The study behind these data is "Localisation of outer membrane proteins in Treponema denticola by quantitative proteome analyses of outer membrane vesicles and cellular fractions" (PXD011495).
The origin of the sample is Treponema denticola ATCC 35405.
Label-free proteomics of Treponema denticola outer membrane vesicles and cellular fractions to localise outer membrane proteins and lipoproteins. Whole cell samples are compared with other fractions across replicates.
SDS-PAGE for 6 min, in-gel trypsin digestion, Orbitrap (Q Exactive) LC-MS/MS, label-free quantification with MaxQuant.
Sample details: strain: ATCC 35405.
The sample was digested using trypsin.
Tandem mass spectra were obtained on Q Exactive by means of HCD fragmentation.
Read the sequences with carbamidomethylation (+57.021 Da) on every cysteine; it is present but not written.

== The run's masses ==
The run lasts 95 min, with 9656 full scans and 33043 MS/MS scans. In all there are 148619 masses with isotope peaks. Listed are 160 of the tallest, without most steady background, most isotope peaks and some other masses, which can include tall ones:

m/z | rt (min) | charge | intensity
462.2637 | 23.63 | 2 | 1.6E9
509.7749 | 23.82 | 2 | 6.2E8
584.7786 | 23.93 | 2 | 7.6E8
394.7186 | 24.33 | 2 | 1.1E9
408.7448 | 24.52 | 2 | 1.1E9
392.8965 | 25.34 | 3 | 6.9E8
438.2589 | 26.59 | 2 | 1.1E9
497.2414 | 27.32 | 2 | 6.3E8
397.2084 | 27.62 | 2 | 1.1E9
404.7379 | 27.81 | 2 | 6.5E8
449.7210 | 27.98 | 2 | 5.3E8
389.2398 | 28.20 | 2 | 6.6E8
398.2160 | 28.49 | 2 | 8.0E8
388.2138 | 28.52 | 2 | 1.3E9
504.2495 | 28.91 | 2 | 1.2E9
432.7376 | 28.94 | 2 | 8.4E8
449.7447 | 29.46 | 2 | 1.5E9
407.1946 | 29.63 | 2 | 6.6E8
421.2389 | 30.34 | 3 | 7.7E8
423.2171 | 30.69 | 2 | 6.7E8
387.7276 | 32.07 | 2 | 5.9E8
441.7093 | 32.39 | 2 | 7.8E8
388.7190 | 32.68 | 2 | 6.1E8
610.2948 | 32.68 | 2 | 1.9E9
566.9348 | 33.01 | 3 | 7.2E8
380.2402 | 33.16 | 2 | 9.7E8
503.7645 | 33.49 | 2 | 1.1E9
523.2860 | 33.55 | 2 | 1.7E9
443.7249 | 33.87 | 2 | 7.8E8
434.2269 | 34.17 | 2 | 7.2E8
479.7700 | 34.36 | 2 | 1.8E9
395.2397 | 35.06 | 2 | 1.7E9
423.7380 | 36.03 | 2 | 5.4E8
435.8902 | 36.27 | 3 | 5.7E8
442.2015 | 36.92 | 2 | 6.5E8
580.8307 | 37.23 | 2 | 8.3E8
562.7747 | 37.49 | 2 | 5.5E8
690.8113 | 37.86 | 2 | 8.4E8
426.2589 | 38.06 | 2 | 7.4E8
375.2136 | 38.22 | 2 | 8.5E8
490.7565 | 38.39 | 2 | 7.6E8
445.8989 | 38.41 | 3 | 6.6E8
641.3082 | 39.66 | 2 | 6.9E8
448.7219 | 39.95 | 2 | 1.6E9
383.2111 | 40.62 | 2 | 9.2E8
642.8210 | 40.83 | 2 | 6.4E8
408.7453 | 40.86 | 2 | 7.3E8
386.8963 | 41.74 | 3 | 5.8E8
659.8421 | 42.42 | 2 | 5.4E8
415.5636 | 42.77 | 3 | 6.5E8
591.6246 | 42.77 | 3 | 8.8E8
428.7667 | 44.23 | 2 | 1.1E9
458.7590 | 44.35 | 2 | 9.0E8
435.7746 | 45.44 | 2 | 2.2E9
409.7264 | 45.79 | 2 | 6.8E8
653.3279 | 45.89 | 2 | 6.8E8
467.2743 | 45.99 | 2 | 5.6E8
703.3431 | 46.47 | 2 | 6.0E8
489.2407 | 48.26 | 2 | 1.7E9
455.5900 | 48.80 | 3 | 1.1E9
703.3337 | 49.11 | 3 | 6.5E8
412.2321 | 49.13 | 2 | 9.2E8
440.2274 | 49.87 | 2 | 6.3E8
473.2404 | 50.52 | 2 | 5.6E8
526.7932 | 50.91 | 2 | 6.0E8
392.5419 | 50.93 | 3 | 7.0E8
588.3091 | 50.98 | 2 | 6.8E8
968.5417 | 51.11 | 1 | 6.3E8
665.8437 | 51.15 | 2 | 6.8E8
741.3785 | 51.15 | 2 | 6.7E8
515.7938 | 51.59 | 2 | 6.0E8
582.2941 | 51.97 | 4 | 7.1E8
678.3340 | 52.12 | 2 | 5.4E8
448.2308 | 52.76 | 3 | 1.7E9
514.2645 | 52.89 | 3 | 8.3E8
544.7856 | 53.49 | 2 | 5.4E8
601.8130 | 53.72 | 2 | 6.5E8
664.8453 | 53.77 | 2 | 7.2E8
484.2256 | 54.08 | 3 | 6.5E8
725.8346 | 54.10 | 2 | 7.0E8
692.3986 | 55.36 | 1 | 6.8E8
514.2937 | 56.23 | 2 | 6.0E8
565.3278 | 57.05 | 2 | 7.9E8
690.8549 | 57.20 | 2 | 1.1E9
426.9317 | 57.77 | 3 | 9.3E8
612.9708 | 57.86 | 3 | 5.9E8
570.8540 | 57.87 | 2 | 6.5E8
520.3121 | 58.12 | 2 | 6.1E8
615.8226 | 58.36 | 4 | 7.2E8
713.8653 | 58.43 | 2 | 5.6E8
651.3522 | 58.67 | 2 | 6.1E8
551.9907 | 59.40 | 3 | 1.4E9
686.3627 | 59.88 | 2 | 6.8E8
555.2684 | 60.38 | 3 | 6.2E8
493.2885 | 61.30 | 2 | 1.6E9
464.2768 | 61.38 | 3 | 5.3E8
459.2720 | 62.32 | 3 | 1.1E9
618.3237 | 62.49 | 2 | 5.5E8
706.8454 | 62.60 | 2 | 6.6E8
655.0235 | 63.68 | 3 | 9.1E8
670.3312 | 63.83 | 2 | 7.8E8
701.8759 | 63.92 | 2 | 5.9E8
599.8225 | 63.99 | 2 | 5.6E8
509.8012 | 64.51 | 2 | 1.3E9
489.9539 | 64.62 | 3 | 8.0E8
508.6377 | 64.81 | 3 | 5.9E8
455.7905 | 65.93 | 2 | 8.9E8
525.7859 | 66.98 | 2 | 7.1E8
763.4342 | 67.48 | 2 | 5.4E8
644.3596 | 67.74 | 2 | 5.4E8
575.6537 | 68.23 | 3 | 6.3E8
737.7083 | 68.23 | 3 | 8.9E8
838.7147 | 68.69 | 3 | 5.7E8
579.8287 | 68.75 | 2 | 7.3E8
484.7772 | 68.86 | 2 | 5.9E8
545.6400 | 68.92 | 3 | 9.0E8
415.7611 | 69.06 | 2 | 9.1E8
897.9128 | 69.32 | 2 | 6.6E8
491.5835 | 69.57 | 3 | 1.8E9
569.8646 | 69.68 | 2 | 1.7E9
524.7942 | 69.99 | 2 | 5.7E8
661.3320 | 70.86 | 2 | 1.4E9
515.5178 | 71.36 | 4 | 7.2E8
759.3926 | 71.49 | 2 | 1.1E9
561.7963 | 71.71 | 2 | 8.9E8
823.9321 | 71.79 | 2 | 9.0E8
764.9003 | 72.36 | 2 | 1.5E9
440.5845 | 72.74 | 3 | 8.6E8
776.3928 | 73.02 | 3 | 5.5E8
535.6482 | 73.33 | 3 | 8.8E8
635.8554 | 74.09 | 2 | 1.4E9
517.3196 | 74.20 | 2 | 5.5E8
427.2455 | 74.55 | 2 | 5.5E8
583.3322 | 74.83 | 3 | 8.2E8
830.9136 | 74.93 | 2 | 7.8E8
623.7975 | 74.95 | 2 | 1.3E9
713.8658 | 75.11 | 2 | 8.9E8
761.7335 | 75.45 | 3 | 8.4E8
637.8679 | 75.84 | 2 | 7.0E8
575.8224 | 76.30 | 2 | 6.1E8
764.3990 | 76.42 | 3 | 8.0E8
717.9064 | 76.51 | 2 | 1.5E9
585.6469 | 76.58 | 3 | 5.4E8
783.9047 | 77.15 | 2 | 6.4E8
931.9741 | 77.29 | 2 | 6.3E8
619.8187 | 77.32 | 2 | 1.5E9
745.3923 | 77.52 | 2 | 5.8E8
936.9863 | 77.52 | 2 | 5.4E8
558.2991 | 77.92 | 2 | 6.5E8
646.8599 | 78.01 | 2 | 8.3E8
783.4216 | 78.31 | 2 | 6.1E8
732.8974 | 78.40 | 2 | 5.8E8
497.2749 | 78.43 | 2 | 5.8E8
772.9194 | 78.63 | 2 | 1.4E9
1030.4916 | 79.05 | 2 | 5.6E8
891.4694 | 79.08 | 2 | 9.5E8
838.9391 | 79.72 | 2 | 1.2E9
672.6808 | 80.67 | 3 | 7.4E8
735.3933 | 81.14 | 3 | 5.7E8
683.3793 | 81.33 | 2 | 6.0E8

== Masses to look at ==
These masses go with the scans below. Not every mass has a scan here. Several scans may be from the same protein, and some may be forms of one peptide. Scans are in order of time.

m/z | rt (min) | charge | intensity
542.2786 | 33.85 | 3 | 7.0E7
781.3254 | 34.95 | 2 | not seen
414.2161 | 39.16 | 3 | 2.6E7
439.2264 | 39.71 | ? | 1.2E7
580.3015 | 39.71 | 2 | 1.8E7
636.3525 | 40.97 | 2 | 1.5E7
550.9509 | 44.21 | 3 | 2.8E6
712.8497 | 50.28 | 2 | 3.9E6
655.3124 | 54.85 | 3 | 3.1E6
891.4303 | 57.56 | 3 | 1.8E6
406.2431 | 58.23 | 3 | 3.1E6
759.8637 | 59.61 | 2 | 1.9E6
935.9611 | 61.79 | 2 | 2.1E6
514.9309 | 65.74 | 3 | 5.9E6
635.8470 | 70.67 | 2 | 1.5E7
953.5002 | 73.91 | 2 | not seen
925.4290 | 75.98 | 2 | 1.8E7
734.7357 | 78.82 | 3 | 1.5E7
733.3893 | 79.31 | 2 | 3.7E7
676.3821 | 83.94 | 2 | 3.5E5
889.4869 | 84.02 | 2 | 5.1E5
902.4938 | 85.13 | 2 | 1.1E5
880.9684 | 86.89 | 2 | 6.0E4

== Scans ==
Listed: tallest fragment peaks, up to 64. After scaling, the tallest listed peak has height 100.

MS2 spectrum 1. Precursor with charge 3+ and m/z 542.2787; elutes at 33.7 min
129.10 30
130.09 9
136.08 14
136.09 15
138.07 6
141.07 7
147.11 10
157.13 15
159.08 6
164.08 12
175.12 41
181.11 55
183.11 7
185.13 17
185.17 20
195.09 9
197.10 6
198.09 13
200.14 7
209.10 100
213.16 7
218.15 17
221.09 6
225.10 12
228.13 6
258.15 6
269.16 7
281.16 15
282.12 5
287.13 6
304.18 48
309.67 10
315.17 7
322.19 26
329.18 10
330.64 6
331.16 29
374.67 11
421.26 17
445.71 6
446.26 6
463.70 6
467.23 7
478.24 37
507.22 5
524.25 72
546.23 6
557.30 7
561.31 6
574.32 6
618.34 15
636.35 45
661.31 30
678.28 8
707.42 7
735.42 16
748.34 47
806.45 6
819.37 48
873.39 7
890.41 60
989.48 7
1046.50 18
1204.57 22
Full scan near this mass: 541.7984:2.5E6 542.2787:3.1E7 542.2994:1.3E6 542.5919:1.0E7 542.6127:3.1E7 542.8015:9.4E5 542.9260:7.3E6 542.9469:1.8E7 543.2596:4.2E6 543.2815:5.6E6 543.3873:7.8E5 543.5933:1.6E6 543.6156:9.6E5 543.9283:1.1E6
Leading candidate: HALVGTGVAASHGYER (confidence 99%)
From: Uncharacterized protein (TDE_2439, Q73JP3)
Peak annotations: 175.12 y1, 467.23 y3, 524.25 y4, 331.16 y5++, 748.34 y6, 374.67 y6++, 819.37 y7, 890.41 y8, 445.71 y8++, 989.48 y9, 1046.50 y10, 1204.57 y12, 209.10 b2, 322.19 b3, 421.26 b4, 636.35 b7, 735.42 b8, 806.45 b9, 287.13 y2-NH3, 507.22 y4-NH3, 873.39 y8-NH3, 304.18 b3-H2O, 561.31 b6-H2O, 281.16 b6-H2O++, 618.34 b7-H2O, 309.67 b7-H2O++, 181.11 a2, 707.42 a8, 141.07 internal GT-H2O, 157.13 internal AL-CO, 159.08 internal GT, 185.13 internal AL, 185.17 internal LV-CO, 195.09 internal HG, 197.10 internal SH-CO, 213.16 internal LV, 221.09 internal GY, 225.10 internal SH, 228.13 internal GVA, 258.15 internal VGT, 282.12 internal SHG, 315.17 internal VGTG, 329.18 internal TGVA, 136.08 imm. Y

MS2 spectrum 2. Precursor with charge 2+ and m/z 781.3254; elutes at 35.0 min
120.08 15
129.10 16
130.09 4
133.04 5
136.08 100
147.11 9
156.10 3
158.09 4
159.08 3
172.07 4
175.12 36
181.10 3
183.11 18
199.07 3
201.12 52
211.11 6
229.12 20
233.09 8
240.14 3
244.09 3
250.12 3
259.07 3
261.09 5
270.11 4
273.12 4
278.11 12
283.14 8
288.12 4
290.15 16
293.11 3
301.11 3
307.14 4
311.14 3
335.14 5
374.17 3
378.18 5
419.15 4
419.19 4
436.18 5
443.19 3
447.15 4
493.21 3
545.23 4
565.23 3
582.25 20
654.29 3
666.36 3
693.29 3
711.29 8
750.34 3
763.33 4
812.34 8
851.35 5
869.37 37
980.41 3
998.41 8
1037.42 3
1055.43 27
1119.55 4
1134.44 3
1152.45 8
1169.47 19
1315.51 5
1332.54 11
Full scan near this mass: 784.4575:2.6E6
Leading candidate: EVYNGEGTEYEDR as its M+1 isotope (confidence 99%)
From: Uncharacterized protein (TDE_1555, Q73MF3)
Peak annotations: 175.12 y1, 290.15 y2, 419.19 y3, 582.25 y4, 711.29 y5, 812.34 y6, 869.37 y7, 998.41 y8, 1055.43 y9, 1169.47 y10, 1332.54 y11, 229.12 b2, 158.09 y1-NH3, 273.12 y2-NH3, 565.23 y4-NH3, 851.35 y7-H2O, 980.41 y8-H2O, 1037.42 y9-H2O, 1152.45 y10-NH3, 1315.51 y11-NH3, 211.11 b2-H2O, 374.17 b3-H2O, 545.23 b5-H2O, 201.12 a2, 159.08 internal GT, 172.07 internal NG, 244.09 internal GEG, 250.12 internal YN-CO, 270.11 internal EGT-H2O, 278.11 internal YN, 288.12 internal EGT, 293.11 internal EY, 301.11 internal NGE, 335.14 internal YNG, 136.08 imm. Y

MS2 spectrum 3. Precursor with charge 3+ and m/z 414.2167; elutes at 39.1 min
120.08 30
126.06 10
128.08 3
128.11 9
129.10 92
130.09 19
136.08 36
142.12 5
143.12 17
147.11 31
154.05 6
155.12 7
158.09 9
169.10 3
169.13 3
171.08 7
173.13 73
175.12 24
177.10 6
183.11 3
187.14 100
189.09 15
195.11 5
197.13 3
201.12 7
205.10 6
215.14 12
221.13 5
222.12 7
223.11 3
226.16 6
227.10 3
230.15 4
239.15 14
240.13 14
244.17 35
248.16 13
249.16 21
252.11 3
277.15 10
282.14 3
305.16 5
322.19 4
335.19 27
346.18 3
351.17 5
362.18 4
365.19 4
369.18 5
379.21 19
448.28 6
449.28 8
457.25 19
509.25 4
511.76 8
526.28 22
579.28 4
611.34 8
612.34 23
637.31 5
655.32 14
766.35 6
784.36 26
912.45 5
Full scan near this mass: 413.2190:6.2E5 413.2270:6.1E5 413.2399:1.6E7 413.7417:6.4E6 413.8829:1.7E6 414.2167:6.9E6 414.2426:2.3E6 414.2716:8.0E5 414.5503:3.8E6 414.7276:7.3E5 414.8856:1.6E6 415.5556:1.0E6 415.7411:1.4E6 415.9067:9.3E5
Leading candidate: TVQKEEFGFR (confidence 99%)
From: Protein HflK (TDE_1332, Q73N24)
Peak annotations: 175.12 y1, 322.19 y2, 379.21 y3, 526.28 y4, 655.32 y5, 784.36 y6, 912.45 y7, 201.12 b2, 158.09 y1-NH3, 305.16 y2-NH3, 362.18 y3-NH3, 509.25 y4-NH3, 637.31 y5-H2O, 766.35 y6-H2O, 511.76 y8-H2O++, 183.11 b2-H2O, 173.13 a2, 120.08 imm. F

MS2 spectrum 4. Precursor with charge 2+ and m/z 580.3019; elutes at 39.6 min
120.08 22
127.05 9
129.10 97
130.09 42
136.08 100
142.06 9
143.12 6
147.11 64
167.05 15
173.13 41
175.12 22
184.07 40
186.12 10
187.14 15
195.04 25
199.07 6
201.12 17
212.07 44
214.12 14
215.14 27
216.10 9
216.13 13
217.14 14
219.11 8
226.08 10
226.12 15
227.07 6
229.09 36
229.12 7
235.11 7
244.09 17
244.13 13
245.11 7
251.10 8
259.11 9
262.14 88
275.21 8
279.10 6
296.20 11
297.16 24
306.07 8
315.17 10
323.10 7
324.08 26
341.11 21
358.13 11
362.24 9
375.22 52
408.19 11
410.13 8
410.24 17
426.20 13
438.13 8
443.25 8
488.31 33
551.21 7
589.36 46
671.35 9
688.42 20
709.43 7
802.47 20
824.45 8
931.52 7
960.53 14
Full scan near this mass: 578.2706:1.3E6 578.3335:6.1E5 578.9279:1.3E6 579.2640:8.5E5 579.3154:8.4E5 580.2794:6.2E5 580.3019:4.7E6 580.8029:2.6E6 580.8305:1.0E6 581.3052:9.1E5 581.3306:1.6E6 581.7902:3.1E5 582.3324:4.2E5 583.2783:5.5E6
Leading candidate: NNENVTLIDK (confidence 99%)
From: Protein HflK (TDE_1332, Q73N24)
Peak annotations: 147.11 y1, 262.14 y2, 375.22 y3, 488.31 y4, 589.36 y5, 688.42 y6, 802.47 y7, 931.52 y8, 229.09 b2, 358.13 b3, 129.10 y1-H2O, 130.09 y1-NH3, 244.13 y2-H2O, 245.11 y2-NH3, 212.07 b2-NH3, 341.11 b3-NH3, 297.16 internal NVT-H2O, 315.17 internal NVT, 443.25 internal TLID

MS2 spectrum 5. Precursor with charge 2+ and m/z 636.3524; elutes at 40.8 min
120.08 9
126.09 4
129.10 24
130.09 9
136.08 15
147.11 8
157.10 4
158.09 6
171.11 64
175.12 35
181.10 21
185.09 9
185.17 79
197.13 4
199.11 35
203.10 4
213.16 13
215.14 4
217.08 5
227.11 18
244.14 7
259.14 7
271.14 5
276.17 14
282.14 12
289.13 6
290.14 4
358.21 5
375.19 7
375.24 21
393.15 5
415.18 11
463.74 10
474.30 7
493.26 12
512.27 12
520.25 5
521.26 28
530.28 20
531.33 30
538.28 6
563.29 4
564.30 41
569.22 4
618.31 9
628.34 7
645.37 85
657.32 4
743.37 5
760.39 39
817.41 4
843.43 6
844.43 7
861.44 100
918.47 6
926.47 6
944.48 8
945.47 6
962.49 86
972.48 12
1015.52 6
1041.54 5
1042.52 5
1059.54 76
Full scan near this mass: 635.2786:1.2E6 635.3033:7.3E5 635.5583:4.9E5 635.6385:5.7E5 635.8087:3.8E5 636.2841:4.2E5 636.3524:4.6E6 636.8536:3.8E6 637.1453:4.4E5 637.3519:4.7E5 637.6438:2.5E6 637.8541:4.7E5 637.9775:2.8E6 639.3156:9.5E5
Leading candidate: VIPTTDNGVVTR (confidence 99%)
From: Protein HflK (TDE_1332, Q73N24)
Peak annotations: 175.12 y1, 276.17 y2, 375.24 y3, 474.30 y4, 531.33 y5, 645.37 y6, 760.39 y7, 861.44 y8, 962.49 y9, 1059.54 y10, 530.28 y10++, 213.16 b2, 158.09 y1-NH3, 259.14 y2-NH3, 358.21 y3-NH3, 628.34 y6-NH3, 743.37 y7-NH3, 843.43 y8-H2O, 944.48 y9-H2O, 945.47 y9-NH3, 1041.54 y10-H2O, 1042.52 y10-NH3, 185.17 a2, 129.10 internal GV-CO, 157.10 internal GV, 171.11 internal PT-CO, 181.10 internal PT-H2O, 185.09 internal TT-H2O, 199.11 internal PT, 203.10 internal TT, 217.08 internal TD, 271.14 internal NGV, 415.18 internal PTTD

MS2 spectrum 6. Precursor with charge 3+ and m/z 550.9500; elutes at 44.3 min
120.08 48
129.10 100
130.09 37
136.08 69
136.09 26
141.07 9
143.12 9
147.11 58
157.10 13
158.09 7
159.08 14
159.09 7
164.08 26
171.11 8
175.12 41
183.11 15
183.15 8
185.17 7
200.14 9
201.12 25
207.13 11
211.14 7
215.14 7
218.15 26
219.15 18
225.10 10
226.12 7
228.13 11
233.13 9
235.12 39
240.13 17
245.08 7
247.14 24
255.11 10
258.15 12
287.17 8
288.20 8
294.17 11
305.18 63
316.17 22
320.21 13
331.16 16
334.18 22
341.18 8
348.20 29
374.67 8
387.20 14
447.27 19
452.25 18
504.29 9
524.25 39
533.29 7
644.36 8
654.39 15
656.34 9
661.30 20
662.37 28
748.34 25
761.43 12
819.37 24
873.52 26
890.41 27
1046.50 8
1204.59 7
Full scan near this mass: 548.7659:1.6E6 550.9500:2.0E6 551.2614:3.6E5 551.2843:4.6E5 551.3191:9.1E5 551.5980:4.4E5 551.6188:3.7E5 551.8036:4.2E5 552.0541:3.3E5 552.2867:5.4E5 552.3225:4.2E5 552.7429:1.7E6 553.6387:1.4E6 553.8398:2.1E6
Compared with scan 1, this peptide measures about 26.01 Da heavier. Recurring here: that scan's y4, y5++, y6, y6++, y7, y8, y10 and y12. Shifted by that mass: scan 1's b2 to 235.12, b3 to 348.20, b4 to 447.27, b7 to 662.37, b8 to 761.43.
Leading candidate: (+26.02)-HALVGTGVAASHGYER (confidence 85%)
From: Uncharacterized protein (TDE_2439, Q73JP3)
Peak annotations: 175.12 y1, 524.25 y4, 661.30 y5, 331.16 y5++, 748.34 y6, 374.67 y6++, 819.37 y7, 890.41 y8, 1046.50 y10, 1204.59 y12, 164.08 b1, 235.12 b2, 348.20 b3, 447.27 b4, 504.29 b5, 662.37 b7, 761.43 b8, 452.25 b10++, 158.09 y1-NH3, 294.17 b6-H2O++, 644.36 b7-H2O, 136.09 a1, 207.13 a2, 320.21 a3, 129.10 internal VG-CO, 141.07 internal GT-H2O, 143.12 internal VA-CO, 157.10 internal VG, 159.08 internal GT, 171.11 internal VA, 225.10 internal SH, 228.13 internal GVA, 240.13 internal VGT-H2O, 258.15 internal VGT, 136.08 imm. Y

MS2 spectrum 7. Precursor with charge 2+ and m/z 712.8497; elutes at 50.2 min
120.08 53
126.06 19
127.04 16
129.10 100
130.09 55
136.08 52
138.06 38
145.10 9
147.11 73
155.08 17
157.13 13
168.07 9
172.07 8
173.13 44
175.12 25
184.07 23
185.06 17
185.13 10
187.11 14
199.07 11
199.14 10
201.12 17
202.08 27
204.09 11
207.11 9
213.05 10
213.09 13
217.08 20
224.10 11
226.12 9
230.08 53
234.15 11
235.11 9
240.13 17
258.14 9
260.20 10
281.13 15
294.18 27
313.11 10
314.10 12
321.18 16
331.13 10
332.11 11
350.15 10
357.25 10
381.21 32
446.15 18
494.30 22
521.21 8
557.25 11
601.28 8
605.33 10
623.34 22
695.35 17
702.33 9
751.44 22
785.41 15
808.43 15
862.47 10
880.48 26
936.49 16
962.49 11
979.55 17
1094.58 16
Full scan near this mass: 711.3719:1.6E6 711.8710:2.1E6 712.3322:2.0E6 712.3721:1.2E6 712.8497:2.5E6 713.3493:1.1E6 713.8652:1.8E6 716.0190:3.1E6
Leading candidate: NDTDVEKELSFK (confidence 99%)
From: Uncharacterized protein (TDE_1555, Q73MF3)
Peak annotations: 147.11 y1, 294.18 y2, 381.21 y3, 494.30 y4, 623.34 y5, 751.44 y6, 880.48 y7, 979.55 y8, 1094.58 y9, 230.08 b2, 331.13 b3, 446.15 b4, 129.10 y1-H2O, 130.09 y1-NH3, 605.33 y5-H2O, 862.47 y7-H2O, 213.05 b2-NH3, 313.11 b3-H2O, 314.10 b3-NH3, 202.08 a2, 173.13 internal LS-CO, 199.07 internal DT-H2O, 201.12 internal LS, 207.11 internal SF-CO, 217.08 internal DT, 235.11 internal SF, 240.13 internal EK-H2O, 258.14 internal EK, 332.11 internal DTD, 120.08 imm. F

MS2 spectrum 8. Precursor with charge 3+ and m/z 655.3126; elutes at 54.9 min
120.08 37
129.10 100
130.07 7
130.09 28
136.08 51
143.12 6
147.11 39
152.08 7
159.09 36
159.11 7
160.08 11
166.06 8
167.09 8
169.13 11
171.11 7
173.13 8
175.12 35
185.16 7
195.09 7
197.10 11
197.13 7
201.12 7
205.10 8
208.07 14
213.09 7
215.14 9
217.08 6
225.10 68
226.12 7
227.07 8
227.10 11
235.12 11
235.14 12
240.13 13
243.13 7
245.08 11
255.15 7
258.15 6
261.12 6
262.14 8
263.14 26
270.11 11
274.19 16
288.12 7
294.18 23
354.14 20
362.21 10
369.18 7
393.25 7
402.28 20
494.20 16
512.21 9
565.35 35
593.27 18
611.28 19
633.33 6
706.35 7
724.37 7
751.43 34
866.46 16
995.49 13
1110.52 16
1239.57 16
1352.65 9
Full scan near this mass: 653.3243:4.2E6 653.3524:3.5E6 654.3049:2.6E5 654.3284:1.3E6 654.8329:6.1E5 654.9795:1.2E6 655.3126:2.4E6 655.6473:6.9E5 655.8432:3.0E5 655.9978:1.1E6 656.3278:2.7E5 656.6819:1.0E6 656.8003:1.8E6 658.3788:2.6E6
Leading candidate: SHEGTVLEDEDWYKVR as its M+1 isotope (confidence 99%)
From: Uncharacterized protein (TDE_1555, Q73MF3)
Peak annotations: 175.12 y1, 274.19 y2, 402.28 y3, 565.35 y4, 751.43 y5, 866.46 y6, 995.49 y7, 1110.52 y8, 1239.57 y9, 1352.65 y10, 225.10 b2, 354.14 b3, 512.21 b5, 611.28 b6, 724.37 b7, 494.20 b5-H2O, 593.27 b6-H2O, 706.35 b7-H2O, 197.10 a2, 173.13 internal TV-CO, 201.12 internal TV, 215.14 internal LE-CO, 217.08 internal ED-CO, 227.07 internal ED-H2O, 240.13 internal GTV-H2O, 243.13 internal LE, 245.08 internal ED, 258.15 internal GTV, 270.11 internal EGT-H2O, 288.12 internal EGT, 136.08 imm. Y, 159.09 imm. W

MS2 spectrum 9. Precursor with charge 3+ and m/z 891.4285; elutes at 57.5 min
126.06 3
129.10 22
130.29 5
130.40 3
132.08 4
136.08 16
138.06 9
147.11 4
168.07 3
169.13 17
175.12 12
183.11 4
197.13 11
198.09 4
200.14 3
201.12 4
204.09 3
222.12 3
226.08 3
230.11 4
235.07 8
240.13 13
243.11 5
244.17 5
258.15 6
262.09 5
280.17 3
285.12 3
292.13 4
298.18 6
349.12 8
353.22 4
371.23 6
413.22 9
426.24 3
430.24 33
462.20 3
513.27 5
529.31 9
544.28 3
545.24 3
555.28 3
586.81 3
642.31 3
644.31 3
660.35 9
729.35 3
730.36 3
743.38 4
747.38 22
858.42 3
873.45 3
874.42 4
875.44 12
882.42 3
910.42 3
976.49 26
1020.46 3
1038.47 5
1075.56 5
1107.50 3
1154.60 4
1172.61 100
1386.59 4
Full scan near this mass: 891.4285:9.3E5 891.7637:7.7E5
Leading candidate: unassigned
Some peaks fit a peptide that may have been co-isolated: EKLSDSSYQSM(+15.99)NIPVTQSMVPSAR/3 at m/z 891.10, with 175.12 y1, 258.15 b2, 371.23 b3, 430.24 y4, 529.31 y5, 660.35 y6, 747.38 y7, 875.44 y8, 910.42 b8, 976.49 y9, 1038.47 b9, 1075.56 y10, 1172.61 y11, 1386.59 b12

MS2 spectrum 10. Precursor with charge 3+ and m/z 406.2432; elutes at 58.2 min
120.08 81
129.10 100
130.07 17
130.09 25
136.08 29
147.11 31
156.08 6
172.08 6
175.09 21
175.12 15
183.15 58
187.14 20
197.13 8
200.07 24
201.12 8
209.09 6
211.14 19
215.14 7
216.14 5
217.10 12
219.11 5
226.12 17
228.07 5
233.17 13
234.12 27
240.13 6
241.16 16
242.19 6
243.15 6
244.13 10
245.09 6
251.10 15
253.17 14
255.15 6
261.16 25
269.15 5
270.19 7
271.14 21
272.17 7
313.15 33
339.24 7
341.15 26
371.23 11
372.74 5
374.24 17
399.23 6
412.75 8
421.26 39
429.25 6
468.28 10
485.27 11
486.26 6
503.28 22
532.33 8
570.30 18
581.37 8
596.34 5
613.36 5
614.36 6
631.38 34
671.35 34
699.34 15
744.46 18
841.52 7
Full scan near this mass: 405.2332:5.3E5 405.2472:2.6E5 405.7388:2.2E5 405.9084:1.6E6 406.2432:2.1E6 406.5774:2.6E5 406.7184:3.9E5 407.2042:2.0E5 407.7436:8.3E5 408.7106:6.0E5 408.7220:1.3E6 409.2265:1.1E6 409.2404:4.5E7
Leading candidate: NFLPLKELNK as its M+1 isotope (confidence 99%)
From: Protein HflK (TDE_1332, Q73N24)
Peak annotations: 147.11 y1, 261.16 y2, 374.24 y3, 503.28 y4, 631.38 y5, 744.46 y6, 372.74 y6++, 841.52 y7, 421.26 y7++, 129.10 y1-H2O, 130.09 y1-NH3, 243.15 y2-H2O, 244.13 y2-NH3, 485.27 y4-H2O, 486.26 y4-NH3, 613.36 y5-H2O, 614.36 y5-NH3, 412.75 y7-NH3++, 245.09 b2-NH3, 234.12 a2, 339.24 internal PLK, 371.23 internal LKE, 581.37 internal PLKEL, 120.08 imm. F

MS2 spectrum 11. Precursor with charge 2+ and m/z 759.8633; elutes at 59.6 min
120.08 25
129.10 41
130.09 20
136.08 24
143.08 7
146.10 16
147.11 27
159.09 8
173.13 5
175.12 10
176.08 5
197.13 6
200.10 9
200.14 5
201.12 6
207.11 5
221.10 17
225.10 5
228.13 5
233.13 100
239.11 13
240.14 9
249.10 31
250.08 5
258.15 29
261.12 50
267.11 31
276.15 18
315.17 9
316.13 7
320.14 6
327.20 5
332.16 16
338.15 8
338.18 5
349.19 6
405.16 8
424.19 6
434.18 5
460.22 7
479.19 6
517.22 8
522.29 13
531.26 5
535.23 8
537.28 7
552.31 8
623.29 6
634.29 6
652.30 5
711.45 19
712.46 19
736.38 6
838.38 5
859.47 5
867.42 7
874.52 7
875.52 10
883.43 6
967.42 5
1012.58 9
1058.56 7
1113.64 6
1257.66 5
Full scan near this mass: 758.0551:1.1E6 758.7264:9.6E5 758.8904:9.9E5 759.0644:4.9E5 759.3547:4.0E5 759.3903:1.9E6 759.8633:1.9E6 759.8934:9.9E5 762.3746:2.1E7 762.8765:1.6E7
Leading candidate: EHANTVWEYIEK (confidence 99%)
From: Betaine aldehyde dehydrogenase (gbsA, Q73RK8)
Peak annotations: 147.11 y1, 276.15 y2, 867.42 y6, 267.11 b2, 338.15 b3, 652.30 b6, 838.38 b7, 967.42 b8, 129.10 y1-H2O, 130.09 y1-NH3, 258.15 y2-H2O, 249.10 b2-H2O, 320.14 b3-H2O, 434.18 b4-H2O, 535.23 b5-H2O, 634.29 b6-H2O, 239.11 a2, 315.17 internal NTV, 424.19 internal HANT, 479.19 internal WEY, 136.08 imm. Y, 159.09 imm. W

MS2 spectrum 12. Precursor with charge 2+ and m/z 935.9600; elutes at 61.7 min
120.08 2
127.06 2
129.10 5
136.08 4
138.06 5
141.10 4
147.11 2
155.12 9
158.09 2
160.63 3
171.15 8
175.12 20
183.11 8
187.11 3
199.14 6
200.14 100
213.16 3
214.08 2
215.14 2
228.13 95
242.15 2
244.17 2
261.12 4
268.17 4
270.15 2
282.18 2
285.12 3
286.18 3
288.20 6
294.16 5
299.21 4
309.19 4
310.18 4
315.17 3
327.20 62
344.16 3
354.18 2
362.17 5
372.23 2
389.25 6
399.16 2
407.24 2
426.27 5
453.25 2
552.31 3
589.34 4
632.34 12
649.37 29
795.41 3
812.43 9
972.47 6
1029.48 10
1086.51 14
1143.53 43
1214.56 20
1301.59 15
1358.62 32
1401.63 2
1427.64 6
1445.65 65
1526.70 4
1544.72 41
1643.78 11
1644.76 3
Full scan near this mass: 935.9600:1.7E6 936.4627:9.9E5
Leading candidate: NIVVSGSAGGGCYPYTLR (confidence 99%)
From: Uncharacterized protein (TDE_1555, Q73MF3)
Peak annotations: 175.12 y1, 288.20 y2, 389.25 y3, 552.31 y4, 649.37 y5, 812.43 y6, 972.47 y7, 1029.48 y8, 1086.51 y9, 1143.53 y10, 1214.56 y11, 1301.59 y12, 1358.62 y13, 1445.65 y14, 1544.72 y15, 1643.78 y16, 228.13 b2, 327.20 b3, 426.27 b4, 158.09 y1-NH3, 372.23 y3-NH3, 632.34 y5-NH3, 795.41 y6-NH3, 1427.64 y14-H2O, 1526.70 y15-H2O, 309.19 b3-H2O, 310.18 b3-NH3, 200.14 a2, 299.21 a3, 171.15 internal VV-CO, 187.11 internal VS, 199.14 internal VV, 213.16 internal IV, 215.14 internal TL, 261.12 internal YP, 268.17 internal VVS-H2O, 286.18 internal VVS, 344.16 internal PYT-H2O, 362.17 internal PYT, 136.08 imm. Y

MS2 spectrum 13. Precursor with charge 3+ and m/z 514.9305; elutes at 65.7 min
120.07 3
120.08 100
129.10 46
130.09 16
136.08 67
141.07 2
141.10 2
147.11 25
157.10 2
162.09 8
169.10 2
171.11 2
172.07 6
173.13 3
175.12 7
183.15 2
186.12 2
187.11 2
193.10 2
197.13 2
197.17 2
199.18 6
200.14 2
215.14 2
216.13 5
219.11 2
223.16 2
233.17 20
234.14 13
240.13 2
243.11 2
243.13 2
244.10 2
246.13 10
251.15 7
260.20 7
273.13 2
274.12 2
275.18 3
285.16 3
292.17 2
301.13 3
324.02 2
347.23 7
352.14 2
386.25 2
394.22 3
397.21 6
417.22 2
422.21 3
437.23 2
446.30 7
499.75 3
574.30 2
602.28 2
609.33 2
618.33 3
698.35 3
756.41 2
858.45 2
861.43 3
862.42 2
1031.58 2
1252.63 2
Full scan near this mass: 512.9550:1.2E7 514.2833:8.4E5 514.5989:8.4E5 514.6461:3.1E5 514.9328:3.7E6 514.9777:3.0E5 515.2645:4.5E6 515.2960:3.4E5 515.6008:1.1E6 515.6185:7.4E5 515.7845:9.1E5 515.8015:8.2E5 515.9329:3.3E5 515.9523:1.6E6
Leading candidate: FLGNIHYMGIYSK (confidence 80%)
From: Uncharacterized protein (TDE_1555, Q73MF3), if the peptide is right
Peak annotations: 147.11 y1, 234.14 y2, 397.21 y3, 698.35 y6, 861.43 y7, 499.75 y8++, 129.10 y1-H2O, 130.09 y1-NH3, 216.13 y2-H2O, 422.21 y7-H2O++, 233.17 a2, 171.11 internal LG, 172.07 internal GN, 223.16 internal IH-CO, 251.15 internal IH, 273.13 internal HY-CO, 285.16 internal LGN, 301.13 internal HY, 352.14 internal YMG, 120.08 imm. F, 136.08 imm. Y

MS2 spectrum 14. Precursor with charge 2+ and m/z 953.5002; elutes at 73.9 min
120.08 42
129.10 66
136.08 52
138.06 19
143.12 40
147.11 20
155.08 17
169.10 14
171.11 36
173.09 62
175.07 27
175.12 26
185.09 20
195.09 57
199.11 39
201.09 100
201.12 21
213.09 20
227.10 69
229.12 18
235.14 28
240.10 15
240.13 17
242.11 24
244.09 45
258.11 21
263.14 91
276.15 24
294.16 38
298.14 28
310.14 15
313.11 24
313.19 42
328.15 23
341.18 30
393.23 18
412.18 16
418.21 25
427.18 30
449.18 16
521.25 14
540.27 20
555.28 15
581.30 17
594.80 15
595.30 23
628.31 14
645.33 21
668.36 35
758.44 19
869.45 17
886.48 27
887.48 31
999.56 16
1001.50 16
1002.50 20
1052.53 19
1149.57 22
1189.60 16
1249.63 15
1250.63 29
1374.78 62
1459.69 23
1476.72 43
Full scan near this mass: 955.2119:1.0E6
Leading candidate: no confident match

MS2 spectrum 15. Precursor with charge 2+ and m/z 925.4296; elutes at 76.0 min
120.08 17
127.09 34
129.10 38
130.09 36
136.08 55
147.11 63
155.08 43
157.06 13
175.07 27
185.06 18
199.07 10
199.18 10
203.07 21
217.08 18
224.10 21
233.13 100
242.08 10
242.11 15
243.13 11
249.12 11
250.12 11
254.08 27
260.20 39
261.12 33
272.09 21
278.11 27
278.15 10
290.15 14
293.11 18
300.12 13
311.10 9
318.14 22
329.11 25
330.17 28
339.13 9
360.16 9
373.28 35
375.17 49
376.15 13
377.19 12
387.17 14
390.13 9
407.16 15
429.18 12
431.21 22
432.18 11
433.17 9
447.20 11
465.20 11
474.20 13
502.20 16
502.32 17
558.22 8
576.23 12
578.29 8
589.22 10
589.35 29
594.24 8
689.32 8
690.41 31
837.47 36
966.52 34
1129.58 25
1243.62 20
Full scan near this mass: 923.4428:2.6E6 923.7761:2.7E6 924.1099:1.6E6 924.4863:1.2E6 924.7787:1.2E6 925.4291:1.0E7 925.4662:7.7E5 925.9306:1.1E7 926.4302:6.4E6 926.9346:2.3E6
Leading candidate: DSSGPYNYEFTSELIK (confidence 99%)
From: Uncharacterized protein (TDE_2439, Q73JP3)
Peak annotations: 147.11 y1, 260.20 y2, 373.28 y3, 502.32 y4, 589.35 y5, 690.41 y6, 837.47 y7, 966.52 y8, 1129.58 y9, 1243.62 y10, 203.07 b2, 129.10 y1-H2O, 130.09 y1-NH3, 185.06 b2-H2O, 272.09 b3-H2O, 329.11 b4-H2O, 589.22 b6-H2O, 175.07 a2, 127.09 internal GP-CO, 155.08 internal GP, 199.07 internal SE-H2O, 217.08 internal SE, 224.10 internal SGP-H2O, 233.13 internal PY-CO, 242.11 internal SGP, 243.13 internal EL, 249.12 internal FT, 250.12 internal YN-CO, 261.12 internal PY, 278.11 internal YN, 293.11 internal YE, 330.17 internal SEL, 375.17 internal PYN, 407.16 internal NYE, 431.21 internal TSEL, 120.08 imm. F, 136.08 imm. Y

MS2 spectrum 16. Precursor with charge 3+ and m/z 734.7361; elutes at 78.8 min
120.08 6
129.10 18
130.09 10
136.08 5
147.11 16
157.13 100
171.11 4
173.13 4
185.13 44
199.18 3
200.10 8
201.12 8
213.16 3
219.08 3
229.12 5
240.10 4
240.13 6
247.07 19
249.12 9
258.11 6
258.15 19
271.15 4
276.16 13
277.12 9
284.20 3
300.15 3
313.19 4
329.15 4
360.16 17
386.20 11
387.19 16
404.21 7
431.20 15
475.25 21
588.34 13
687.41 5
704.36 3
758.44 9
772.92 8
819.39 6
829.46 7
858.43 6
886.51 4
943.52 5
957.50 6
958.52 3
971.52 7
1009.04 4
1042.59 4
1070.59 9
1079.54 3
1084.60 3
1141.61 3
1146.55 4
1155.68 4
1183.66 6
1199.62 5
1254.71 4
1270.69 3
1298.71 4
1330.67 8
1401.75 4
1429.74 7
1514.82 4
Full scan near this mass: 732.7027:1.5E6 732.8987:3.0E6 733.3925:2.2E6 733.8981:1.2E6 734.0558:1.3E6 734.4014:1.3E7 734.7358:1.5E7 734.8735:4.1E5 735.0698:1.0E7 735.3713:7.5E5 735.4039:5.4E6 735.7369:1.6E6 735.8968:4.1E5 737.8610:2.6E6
Leading candidate: AIMDIISLDRDSIAVLAQEK as its M+1 isotope (confidence 99%)
From: Protein HflK (TDE_1332, Q73N24)
Peak annotations: 147.11 y1, 276.16 y2, 404.21 y3, 475.25 y4, 588.34 y5, 687.41 y6, 758.44 y7, 772.92 y14++, 829.46 y15++, 943.52 y17++, 1009.04 y18++, 185.13 b2, 431.20 b4, 1330.67 b12, 129.10 y1-H2O, 130.09 y1-NH3, 258.15 y2-H2O, 386.20 y3-H2O, 387.19 y3-NH3, 157.13 a2, 171.11 internal AV, 173.13 internal IS-CO, 200.10 internal AQ, 201.12 internal IS, 213.16 internal VL, 219.08 internal MD-CO, 229.12 internal DI, 240.10 internal QE-H2O, 247.07 internal MD, 258.11 internal QE, 284.20 internal IAV, 313.19 internal LAQ, 329.15 internal AQE, 360.16 internal IMD

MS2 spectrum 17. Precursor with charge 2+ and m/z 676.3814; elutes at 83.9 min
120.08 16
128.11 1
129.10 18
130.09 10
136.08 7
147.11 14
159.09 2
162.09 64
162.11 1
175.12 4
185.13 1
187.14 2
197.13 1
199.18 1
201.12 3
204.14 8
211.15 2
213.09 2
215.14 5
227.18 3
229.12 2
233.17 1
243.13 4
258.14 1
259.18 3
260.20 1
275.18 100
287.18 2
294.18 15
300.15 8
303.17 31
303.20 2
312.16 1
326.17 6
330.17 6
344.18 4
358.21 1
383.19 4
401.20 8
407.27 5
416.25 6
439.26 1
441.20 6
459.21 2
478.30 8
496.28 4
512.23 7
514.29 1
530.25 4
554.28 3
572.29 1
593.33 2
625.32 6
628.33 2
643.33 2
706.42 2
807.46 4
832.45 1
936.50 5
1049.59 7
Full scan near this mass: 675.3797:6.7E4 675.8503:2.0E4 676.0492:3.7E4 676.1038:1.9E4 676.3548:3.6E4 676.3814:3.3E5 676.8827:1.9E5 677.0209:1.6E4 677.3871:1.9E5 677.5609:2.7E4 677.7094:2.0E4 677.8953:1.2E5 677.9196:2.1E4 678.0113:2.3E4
Leading candidate: (+26.02)-LYLETLDAIFK (confidence 85%)
From: Protein HflK (TDE_1332, Q73N24)
Peak annotations: 147.11 y1, 294.18 y2, 407.27 y3, 478.30 y4, 593.33 y5, 706.42 y6, 807.46 y7, 936.50 y8, 1049.59 y9, 303.17 b2, 416.25 b3, 129.10 y1-H2O, 130.09 y1-NH3, 628.33 b5-H2O, 275.18 a2, 185.13 internal AI, 187.14 internal TL-CO, 197.13 internal TL-H2O, 201.12 internal LD-CO, 215.14 internal TL, 229.12 internal LD, 243.13 internal LE, 300.15 internal LDA, 312.16 internal TLD-H2O, 326.17 internal LET-H2O, 330.17 internal TLD, 344.18 internal LET, 401.20 internal TLDA, 459.21 internal ETLD, 120.08 imm. F, 136.08 imm. Y

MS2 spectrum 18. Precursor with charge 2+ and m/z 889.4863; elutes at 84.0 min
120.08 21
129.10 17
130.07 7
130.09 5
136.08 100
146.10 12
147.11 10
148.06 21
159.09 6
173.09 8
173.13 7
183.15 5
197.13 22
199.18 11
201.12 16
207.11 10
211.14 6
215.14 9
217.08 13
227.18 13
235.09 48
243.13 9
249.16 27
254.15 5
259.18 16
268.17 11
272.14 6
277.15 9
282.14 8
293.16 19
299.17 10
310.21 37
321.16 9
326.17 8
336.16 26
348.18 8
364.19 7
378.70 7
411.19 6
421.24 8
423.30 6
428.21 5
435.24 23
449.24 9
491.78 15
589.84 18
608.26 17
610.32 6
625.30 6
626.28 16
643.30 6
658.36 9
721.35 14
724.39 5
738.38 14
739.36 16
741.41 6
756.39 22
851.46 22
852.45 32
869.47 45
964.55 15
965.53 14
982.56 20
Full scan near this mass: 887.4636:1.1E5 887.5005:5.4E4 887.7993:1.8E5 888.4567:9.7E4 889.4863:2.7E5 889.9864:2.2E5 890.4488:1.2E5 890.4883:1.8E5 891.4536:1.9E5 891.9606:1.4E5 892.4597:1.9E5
Leading candidate: QGLENTLLLLTAYISE (confidence 99%)
From: Uncharacterized protein (TDE_2439, Q73JP3)
Peak annotations: 148.06 y1, 235.09 y2, 348.18 y3, 299.17 b3, 428.21 b4, 643.30 b6, 756.39 b7, 869.47 b8, 982.56 b9, 217.08 y2-H2O, 282.14 b3-NH3, 411.19 b4-NH3, 625.30 b6-H2O, 626.28 b6-NH3, 738.38 b7-H2O, 739.36 b7-NH3, 851.46 b8-H2O, 852.45 b8-NH3, 964.55 b9-H2O, 965.53 b9-NH3, 173.09 internal TA, 173.13 internal IS-CO, 197.13 internal TL-H2O, 199.18 internal LL-CO, 201.12 internal IS, 215.14 internal TL, 227.18 internal LL, 243.13 internal LE, 249.16 internal YI-CO, 277.15 internal YI, 336.16 internal TAY, 364.19 internal YIS, 449.24 internal LTAY, 136.08 imm. Y

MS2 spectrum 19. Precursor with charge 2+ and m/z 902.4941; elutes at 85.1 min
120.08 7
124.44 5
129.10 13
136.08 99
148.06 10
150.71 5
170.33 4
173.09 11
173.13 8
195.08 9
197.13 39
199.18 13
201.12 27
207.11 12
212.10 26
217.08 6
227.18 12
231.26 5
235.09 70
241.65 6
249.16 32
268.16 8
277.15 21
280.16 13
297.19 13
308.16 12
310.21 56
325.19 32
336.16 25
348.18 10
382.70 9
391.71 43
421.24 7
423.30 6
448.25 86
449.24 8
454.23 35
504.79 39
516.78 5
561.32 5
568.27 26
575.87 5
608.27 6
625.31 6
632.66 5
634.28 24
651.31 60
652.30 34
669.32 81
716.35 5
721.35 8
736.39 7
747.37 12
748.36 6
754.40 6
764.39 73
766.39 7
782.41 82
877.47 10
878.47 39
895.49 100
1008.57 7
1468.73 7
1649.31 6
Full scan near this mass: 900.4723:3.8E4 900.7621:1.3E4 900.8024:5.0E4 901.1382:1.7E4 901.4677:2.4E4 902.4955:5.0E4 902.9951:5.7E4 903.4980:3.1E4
Against scan 18, this peptide measures about 26.02 Da heavier. The peaks in common include that scan's y1, y2 and y3. Shifted by that mass: scan 18's b3 to 325.19, b4 to 454.23, b6 to 669.32, b7 to 782.41, b8 to 895.49.
Leading candidate: (+26.02)-QGLENTLLLLTAYISE (confidence 90%)
From: Uncharacterized protein (TDE_2439, Q73JP3)
Peak annotations: 148.06 y1, 235.09 y2, 348.18 y3, 212.10 b2, 325.19 b3, 454.23 b4, 568.27 b5, 669.32 b6, 782.41 b7, 895.49 b8, 1008.57 b9, 217.08 y2-H2O, 195.08 b2-NH3, 308.16 b3-NH3, 651.31 b6-H2O, 764.39 b7-H2O, 877.47 b8-H2O, 297.19 a3, 754.40 a7, 173.09 internal TA, 173.13 internal IS-CO, 199.18 internal LL-CO, 201.12 internal IS, 227.18 internal LL, 249.16 internal YI-CO, 277.15 internal YI, 336.16 internal TAY, 136.08 imm. Y

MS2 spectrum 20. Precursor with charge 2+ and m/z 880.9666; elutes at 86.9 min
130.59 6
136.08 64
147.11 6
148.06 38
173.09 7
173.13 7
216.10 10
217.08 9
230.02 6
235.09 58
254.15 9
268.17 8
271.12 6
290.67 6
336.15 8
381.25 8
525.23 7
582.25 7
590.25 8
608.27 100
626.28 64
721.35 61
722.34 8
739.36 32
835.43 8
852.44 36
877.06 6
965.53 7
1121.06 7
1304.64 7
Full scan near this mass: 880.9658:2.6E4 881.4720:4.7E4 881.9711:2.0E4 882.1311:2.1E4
Leading candidate: QGLEN(-17.03)TLLLLTAYISE (confidence 30%); Q(-17.03)GLENTLLLLTAYISE (confidence 5%)
The fragments leave the site open.
From: Uncharacterized protein (TDE_2439, Q73JP3), if the peptide is right
Peak annotations for the leading candidate: 148.06 y1, 235.09 y2, 525.23 b5, 626.28 b6, 739.36 b7, 852.44 b8, 965.53 b9, 217.08 y2-H2O, 608.27 b6-H2O, 721.35 b7-H2O, 722.34 b7-NH3, 835.43 b8-NH3, 173.09 internal TA, 336.15 internal TAY, 136.08 imm. Y

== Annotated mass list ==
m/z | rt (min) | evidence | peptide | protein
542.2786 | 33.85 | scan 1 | HALVGTGVAASHGYER | Uncharacterized protein (Q73JP3)
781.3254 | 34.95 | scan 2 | EVYNGEGTEYEDR as its M+1 isotope | Uncharacterized protein (Q73MF3)
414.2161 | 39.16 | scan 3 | TVQKEEFGFR | Protein HflK (Q73N24)
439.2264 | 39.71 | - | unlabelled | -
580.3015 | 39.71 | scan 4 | NNENVTLIDK | Protein HflK (Q73N24)
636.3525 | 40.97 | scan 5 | VIPTTDNGVVTR | Protein HflK (Q73N24)
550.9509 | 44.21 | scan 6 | (+26.02)-HALVGTGVAASHGYER | Uncharacterized protein (Q73JP3)
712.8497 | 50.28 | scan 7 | NDTDVEKELSFK | Uncharacterized protein (Q73MF3)
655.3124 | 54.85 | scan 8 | SHEGTVLEDEDWYKVR as its M+1 isotope | Uncharacterized protein (Q73MF3)
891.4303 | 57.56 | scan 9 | unlabelled | -
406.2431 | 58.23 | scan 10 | NFLPLKELNK as its M+1 isotope | Protein HflK (Q73N24)
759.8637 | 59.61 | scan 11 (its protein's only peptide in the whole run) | EHANTVWEYIEK | gbsA (rests on one peptide)
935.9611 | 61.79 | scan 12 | NIVVSGSAGGGCYPYTLR | Uncharacterized protein (Q73MF3)
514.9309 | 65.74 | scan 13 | FLGNIHYMGIYSK (uncertain) | Uncharacterized protein (Q73MF3), if the peptide is right
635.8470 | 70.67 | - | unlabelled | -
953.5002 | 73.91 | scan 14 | unlabelled | -
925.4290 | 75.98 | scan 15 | DSSGPYNYEFTSELIK | Uncharacterized protein (Q73JP3)
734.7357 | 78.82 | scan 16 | AIMDIISLDRDSIAVLAQEK as its M+1 isotope | Protein HflK (Q73N24)
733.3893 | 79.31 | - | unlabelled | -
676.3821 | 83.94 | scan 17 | (+26.02)-LYLETLDAIFK | Protein HflK (Q73N24)
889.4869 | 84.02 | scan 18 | QGLENTLLLLTAYISE | Uncharacterized protein (Q73JP3)
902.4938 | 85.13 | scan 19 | (+26.02)-QGLENTLLLLTAYISE | Uncharacterized protein (Q73JP3)
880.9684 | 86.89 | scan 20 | QGLEN(-17.03)TLLLLTAYISE (only a guess) | Uncharacterized protein (Q73JP3), if the peptide is right

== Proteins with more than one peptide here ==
- Scans 1, 6, 15, 18 and 19: 3 peptides of Uncharacterized protein (TDE_2439, Q73JP3). These scans cover residues 281-296, 329-344 and 348-363 of its 363 residues. Scan 20 may belong here too.
- Scans 2, 7, 8 and 12: 4 peptides of Uncharacterized protein (TDE_1555, Q73MF3). These scans cover residues 79-91, 155-170, 213-224 and 230-247 of its 252 residues. Scan 13 may belong here too.
- Scans 3, 4, 5, 10, 16 and 17: 6 peptides of Protein HflK (TDE_1332, Q73N24). These scans cover residues 34-45, 74-83, 156-175, 282-302 and 306-315 of its 318 residues.